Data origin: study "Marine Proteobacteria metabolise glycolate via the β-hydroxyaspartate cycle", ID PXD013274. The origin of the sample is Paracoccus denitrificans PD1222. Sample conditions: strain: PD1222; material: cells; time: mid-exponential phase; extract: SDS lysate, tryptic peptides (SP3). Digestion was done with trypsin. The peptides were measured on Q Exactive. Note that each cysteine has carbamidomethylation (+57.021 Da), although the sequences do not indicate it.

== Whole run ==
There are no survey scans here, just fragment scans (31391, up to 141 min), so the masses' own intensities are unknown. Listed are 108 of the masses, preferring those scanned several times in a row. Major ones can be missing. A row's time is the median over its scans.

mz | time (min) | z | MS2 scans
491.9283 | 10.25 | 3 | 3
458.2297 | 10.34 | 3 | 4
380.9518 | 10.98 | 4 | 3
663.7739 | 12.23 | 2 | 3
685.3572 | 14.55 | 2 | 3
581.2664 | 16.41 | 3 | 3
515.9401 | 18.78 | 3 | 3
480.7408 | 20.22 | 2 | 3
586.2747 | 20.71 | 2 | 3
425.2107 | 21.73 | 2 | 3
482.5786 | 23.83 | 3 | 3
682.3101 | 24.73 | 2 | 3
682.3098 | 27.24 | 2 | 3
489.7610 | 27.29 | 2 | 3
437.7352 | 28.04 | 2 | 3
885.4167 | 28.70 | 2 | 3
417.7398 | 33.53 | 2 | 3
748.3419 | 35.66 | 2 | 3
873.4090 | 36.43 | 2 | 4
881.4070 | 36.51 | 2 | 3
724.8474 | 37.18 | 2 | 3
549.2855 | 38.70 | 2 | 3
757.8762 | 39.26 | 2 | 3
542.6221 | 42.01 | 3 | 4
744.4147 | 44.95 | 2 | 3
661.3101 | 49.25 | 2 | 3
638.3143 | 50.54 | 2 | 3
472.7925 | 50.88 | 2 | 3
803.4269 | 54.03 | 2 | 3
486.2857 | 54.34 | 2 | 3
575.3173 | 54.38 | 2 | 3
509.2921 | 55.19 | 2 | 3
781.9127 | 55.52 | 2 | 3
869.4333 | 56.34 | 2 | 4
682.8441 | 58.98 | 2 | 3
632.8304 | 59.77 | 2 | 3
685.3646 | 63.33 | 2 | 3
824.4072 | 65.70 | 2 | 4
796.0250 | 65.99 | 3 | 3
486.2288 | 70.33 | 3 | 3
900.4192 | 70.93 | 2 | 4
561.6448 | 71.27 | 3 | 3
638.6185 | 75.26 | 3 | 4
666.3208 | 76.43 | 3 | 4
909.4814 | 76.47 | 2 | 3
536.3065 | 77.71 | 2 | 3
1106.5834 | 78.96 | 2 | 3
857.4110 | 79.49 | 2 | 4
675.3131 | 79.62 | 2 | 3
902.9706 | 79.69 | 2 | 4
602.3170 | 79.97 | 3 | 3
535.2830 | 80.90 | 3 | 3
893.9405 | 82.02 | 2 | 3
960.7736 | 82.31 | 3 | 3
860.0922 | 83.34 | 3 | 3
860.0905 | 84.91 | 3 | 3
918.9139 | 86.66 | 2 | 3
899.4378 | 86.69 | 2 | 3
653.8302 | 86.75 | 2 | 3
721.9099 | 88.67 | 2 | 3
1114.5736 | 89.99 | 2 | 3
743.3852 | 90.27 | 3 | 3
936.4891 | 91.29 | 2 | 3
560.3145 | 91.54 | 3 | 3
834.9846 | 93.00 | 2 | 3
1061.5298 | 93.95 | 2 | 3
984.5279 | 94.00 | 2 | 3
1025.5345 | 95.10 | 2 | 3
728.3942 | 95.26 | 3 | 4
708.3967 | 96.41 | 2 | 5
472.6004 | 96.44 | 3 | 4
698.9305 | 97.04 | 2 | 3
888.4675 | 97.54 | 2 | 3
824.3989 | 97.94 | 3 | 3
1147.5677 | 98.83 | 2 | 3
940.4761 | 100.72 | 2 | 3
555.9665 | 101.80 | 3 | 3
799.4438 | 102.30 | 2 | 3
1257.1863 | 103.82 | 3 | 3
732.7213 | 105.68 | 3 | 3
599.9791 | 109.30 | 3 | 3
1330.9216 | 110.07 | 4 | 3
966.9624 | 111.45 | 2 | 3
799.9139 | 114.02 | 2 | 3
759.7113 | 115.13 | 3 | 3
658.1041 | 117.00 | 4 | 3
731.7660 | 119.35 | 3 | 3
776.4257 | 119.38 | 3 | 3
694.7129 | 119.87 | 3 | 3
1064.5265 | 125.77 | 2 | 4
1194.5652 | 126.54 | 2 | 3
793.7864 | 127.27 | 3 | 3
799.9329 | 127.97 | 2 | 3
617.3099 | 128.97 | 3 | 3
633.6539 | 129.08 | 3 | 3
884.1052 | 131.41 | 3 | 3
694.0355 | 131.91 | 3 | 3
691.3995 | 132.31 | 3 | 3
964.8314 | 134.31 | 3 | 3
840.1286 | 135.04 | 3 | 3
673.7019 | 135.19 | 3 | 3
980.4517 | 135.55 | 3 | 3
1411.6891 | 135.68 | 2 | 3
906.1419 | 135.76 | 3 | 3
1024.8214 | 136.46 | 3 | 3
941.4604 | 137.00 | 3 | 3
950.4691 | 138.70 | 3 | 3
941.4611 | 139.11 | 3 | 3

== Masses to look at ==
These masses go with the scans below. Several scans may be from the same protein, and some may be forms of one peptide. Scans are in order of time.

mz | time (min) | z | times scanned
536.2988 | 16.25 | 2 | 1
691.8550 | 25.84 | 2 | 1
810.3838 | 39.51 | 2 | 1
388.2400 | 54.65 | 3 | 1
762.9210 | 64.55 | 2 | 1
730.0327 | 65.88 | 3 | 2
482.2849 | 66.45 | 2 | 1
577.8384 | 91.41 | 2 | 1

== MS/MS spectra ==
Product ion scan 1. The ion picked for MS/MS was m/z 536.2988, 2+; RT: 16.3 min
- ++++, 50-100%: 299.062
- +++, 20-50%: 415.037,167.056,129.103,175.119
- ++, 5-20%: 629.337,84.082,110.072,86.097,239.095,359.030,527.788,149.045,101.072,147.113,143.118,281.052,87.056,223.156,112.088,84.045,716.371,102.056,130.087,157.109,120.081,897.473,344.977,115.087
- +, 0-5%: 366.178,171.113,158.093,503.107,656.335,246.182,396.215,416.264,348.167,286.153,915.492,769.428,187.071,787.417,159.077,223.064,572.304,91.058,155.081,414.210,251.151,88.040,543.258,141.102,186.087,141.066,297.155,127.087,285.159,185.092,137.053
Annotation:
175.12 y1 +R
416.26 y3 +LQ
787.42 y6 +EEI
915.49 y7 +Q
414.21 b3 +RQE
543.26 b4 +E
656.34 b5 +I
769.43 b6 +L
897.47 b7 +Q
157.11 y1-H2O
158.09 y1-NH3
286.15 y2-NH3
527.79 parent-NH3^2
84.05 E-H2O immonium
86.10 L/I immonium
101.07 Q immonium
102.06 E immonium
112.09 R-NH3 immonium
Top candidate: RQEEILQR
Assignment confidence: 90%
Other possibilities: nothing close

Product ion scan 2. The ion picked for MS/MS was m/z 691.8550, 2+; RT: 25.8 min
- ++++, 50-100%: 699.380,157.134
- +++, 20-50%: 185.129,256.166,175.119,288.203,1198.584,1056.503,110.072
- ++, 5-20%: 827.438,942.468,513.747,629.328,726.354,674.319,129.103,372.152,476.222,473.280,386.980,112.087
Annotation:
175.12 y1 +R
288.20 y2 +L
473.28 y4 +GQ
699.38 y6 +PE
827.44 y7 +Q
942.47 y8 +D
1056.50 y9 +N
1198.58 y11 +AA
185.13 b2 +AI
256.17 b3 +A
157.13 a2
372.15 AAND internal
112.09 R-NH3 immonium
Top candidate: AIAANDQPEGQLR
Assignment confidence: 99%
Other possibilities: nothing close

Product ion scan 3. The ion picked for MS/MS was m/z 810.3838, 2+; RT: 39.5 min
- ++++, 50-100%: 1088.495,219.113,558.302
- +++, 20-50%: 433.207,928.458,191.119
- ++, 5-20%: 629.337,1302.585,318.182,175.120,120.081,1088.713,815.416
Annotation:
175.12 y1 +R
558.30 y5
629.34 y6 +A
928.46 y10
1088.50 y11 +C
1302.59 y13 +DV
219.11 b2 +AF
318.18 b3 +V
433.21 b4 +D
191.12 a2
120.08 F immonium
Top candidate: AFVDVCGGGQAPTQGR
Assignment confidence: 99%
Other possibilities: nothing close

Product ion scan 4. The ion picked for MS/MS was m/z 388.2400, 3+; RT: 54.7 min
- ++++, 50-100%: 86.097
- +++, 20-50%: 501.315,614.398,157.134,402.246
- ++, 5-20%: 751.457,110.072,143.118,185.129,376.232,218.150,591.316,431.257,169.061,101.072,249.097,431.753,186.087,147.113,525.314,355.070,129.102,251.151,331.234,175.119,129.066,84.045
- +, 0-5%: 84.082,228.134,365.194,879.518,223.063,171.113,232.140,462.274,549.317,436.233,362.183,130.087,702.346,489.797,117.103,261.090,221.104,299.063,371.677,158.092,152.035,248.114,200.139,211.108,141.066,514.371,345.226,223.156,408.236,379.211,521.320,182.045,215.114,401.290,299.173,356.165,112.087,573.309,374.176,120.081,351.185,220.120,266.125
Annotation:
175.12 y1 +R
232.14 y2 +G
345.23 y3 +L
402.25 y4 +G
501.32 y5 +V
614.40 y6 +L
751.46 y7 +H
376.23 y7^2
879.52 y8 +Q
489.80 y9^2 +V
525.31 y10^2 +A
185.13 b2 +LA
549.32 b5 +VQH
158.09 y1-NH3
215.11 y2-NH3
431.75 y8-NH3^2
157.13 a2
521.32 a5
143.12 AV-CO internal
171.11 AV internal
200.14 VQ-CO internal
223.16 HL-CO internal
228.13 VQ internal
251.15 HL internal
266.13 QH internal
299.17 AVQ internal
365.19 VQH internal
379.21 QHL internal
436.23 AVQH internal
84.05 Q-NH3 immonium
86.10 L/I immonium
101.07 Q immonium
110.07 H immonium
112.09 R-NH3 immonium
Top candidate: LAVQHLVGLGR
Assignment confidence: 99%
Other possibilities: nothing close

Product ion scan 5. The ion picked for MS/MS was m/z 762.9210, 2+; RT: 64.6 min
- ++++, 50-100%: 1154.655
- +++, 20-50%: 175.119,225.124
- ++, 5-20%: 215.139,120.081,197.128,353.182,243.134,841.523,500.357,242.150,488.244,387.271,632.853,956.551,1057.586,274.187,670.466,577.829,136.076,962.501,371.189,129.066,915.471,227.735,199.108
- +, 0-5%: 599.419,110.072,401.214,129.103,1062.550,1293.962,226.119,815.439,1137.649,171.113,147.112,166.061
Annotation:
175.12 y1 +R
274.19 y2 +V
387.27 y3 +L
500.36 y4 +I
599.42 y5 +V
670.47 y6 +A
841.52 y8 +GN
956.55 y9 +D
1057.59 y10 +T
1154.66 y11 +P
577.83 y11^2
243.13 b2 +EL
371.19 b3 +Q
632.85 y12-H2O^2
225.12 b2-H2O
353.18 b3-H2O
215.14 a2
171.11 AV internal
199.11 PT internal
226.12 QP internal
242.15 LQ internal
Top candidate: ELQPTDGNAVILVR
Assignment confidence: 90%
Other possibilities: nothing close

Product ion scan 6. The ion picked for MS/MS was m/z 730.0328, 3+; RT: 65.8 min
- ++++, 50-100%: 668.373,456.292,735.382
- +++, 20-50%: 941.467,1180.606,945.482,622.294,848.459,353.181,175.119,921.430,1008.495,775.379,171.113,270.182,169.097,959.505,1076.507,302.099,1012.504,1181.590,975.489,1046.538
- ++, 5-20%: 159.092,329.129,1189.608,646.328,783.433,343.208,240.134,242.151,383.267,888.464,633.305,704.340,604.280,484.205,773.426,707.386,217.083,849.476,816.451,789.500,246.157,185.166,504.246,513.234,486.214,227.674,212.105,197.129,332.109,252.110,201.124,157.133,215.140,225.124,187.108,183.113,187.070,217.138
Annotation:
175.12 y1 +R
246.16 y2 +A
343.21 y3 +P
456.29 y4 +L
668.37 y6 +PD
941.47 y9 +GTD
1012.50 y10 +A
1180.61 y12 +PA
646.33 y19^3
252.11 b3 +GHG
622.29 b7
735.38 b8 +I
848.46 b9 +L
1008.50 b10 +C
775.38 y15-NH3^2
604.28 b7-H2O
707.39 a8
169.10 PA internal
217.08 TD internal
240.13 PAA internal
270.18 GVI internal
329.13 CPA internal
383.27 GVIL internal
513.23 PAAGTD internal
Top candidate: GHGVDGVILCPAAGTDPDLPAR
Assignment confidence: 99%
Other possibilities: nothing close

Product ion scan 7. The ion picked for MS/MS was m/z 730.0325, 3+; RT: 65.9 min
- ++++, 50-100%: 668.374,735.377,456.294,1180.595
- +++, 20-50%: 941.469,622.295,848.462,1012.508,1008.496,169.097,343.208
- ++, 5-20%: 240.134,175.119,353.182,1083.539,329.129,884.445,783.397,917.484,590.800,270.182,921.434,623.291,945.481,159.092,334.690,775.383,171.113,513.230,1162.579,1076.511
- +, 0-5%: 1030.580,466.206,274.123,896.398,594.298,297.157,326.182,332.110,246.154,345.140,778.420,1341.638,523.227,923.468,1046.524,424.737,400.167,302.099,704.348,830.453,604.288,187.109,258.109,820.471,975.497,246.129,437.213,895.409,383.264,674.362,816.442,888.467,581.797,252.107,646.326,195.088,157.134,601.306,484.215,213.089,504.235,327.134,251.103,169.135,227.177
The same precursor as scan 6 and at about the same time. Shared peaks include that scan's y1, y2, y3, y4, y6, y9, y10 and y12.
Annotation:
175.12 y1 +R
246.15 y2 +A
343.21 y3 +P
456.29 y4 +L
668.37 y6 +PD
334.69 y6^2
783.40 y7 +D
884.45 y8 +T
941.47 y9 +G
1012.51 y10 +A
1083.54 y11 +A
1180.60 y12 +P
590.80 y12^2
195.09 b2 +GH
252.11 b3 +G
466.21 b5 +VD
523.23 b6 +G
622.30 b7 +V
735.38 b8 +I
848.46 b9 +L
424.74 b9^2
1008.50 b10 +C
326.18 y3-NH3
923.47 y9-H2O
1162.58 y12-H2O
581.80 y12-H2O^2
775.38 y15-NH3^2
604.29 b7-H2O
830.45 b9-H2O
594.30 a7
820.47 a9
169.10 PA internal
213.09 DP internal
227.18 IL internal
240.13 PAA internal
246.13 LC-CO internal
270.18 GVI internal
274.12 LC internal
297.16 PAAG internal
329.13 CPA internal
345.14 AGTD internal
383.26 GVIL internal
400.17 CPAA internal
513.23 PAAGTD internal
Top candidate: GHGVDGVILCPAAGTDPDLPAR
Assignment confidence: 99%
Other possibilities: nothing close

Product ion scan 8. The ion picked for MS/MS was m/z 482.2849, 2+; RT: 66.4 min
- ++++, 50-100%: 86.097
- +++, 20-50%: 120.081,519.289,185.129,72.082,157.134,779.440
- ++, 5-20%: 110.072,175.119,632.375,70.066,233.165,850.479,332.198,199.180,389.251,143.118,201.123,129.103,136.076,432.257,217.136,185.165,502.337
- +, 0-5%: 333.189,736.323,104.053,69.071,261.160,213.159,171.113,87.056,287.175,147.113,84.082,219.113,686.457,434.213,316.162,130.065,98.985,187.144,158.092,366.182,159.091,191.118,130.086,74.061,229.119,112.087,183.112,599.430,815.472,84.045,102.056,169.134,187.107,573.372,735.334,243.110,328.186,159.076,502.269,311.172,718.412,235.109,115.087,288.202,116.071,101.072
Annotation:
175.12 y1 +R
333.19 y3 +SA
432.26 y4 +V
519.29 y5 +S
632.38 y6 +L
779.44 y7 +F
850.48 y8 +A
185.13 b2 +IA
332.20 b3 +F
718.41 b7
158.09 y1-NH3
316.16 y3-NH3
157.13 a2
159.08 SA internal
183.11 LS-H2O internal
187.11 SV internal
191.12 AF-CO internal
201.12 LS internal
219.11 AF internal
233.17 FL-CO internal
261.16 FL internal
72.08 V immonium
86.10 L/I immonium
112.09 R-NH3 immonium
120.08 F immonium
Top candidate: IAFLSVSAR
Assignment confidence: 99%
Other possibilities: nothing close

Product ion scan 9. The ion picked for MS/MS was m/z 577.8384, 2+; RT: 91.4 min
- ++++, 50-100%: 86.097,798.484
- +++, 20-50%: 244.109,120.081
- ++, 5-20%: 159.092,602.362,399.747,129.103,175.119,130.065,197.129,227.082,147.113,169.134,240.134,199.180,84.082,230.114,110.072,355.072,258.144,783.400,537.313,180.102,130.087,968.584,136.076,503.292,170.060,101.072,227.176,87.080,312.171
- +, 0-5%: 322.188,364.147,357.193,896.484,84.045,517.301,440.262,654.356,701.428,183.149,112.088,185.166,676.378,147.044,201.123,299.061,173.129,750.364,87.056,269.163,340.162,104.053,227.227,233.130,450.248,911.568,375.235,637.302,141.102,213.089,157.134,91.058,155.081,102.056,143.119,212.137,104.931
Annotation:
175.12 y1 +R
375.24 y3 +SL
503.29 y4 +Q
602.36 y5 +V
701.43 y6 +V
798.48 y7 +P
399.75 y7^2
911.57 y8 +L
968.58 y9 +G
244.11 b2 +WG
357.19 b3 +L
169.13 PV-CO internal
173.13 SL-CO internal
197.13 PV internal
201.12 SL internal
84.05 Q-NH3 immonium
86.10 L/I immonium
101.07 Q immonium
112.09 R-NH3 immonium
159.09 W immonium
Top candidate: WGLPVVQSLR
Assignment confidence: 99%
Other possibilities: nothing close

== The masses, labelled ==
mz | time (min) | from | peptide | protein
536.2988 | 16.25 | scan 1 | RQEEILQR | Transcriptional regulator, LacI family (A1BC94)
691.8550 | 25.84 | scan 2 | AIAANDQPEGQLR | Transcriptional regulator, LysR family (A1B7K0)
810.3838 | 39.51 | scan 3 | AFVDVCGGGQAPTQGR | Transcriptional regulator, LysR family (A1B7K0)
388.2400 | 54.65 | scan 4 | LAVQHLVGLGR | Transcriptional regulator, LacI family (A1BC94)
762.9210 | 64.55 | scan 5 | ELQPTDGNAVILVR | -
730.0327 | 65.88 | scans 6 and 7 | GHGVDGVILCPAAGTDPDLPAR | Transcriptional regulator, LacI family (A1BC94)
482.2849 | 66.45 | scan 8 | IAFLSVSAR | Transcriptional regulator, LacI family (A1BC94)
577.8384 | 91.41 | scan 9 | WGLPVVQSLR | Transcriptional regulator, LacI family (A1BC94)

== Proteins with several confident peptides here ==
- Scans 1, 4, 6, 7, 8 and 9: 5 peptides of Transcriptional regulator, LacI family (Pden_5078, A1BC94). These scans cover residues 107-114, 117-138, 142-151, 171-181 and 184-192 of its 337 residues.
- Scans 2 and 3: 2 peptides of Transcriptional regulator, LysR family (Pden_3423, A1B7K0). These scans cover residues 80-92 and 278-293 of its 295 residues.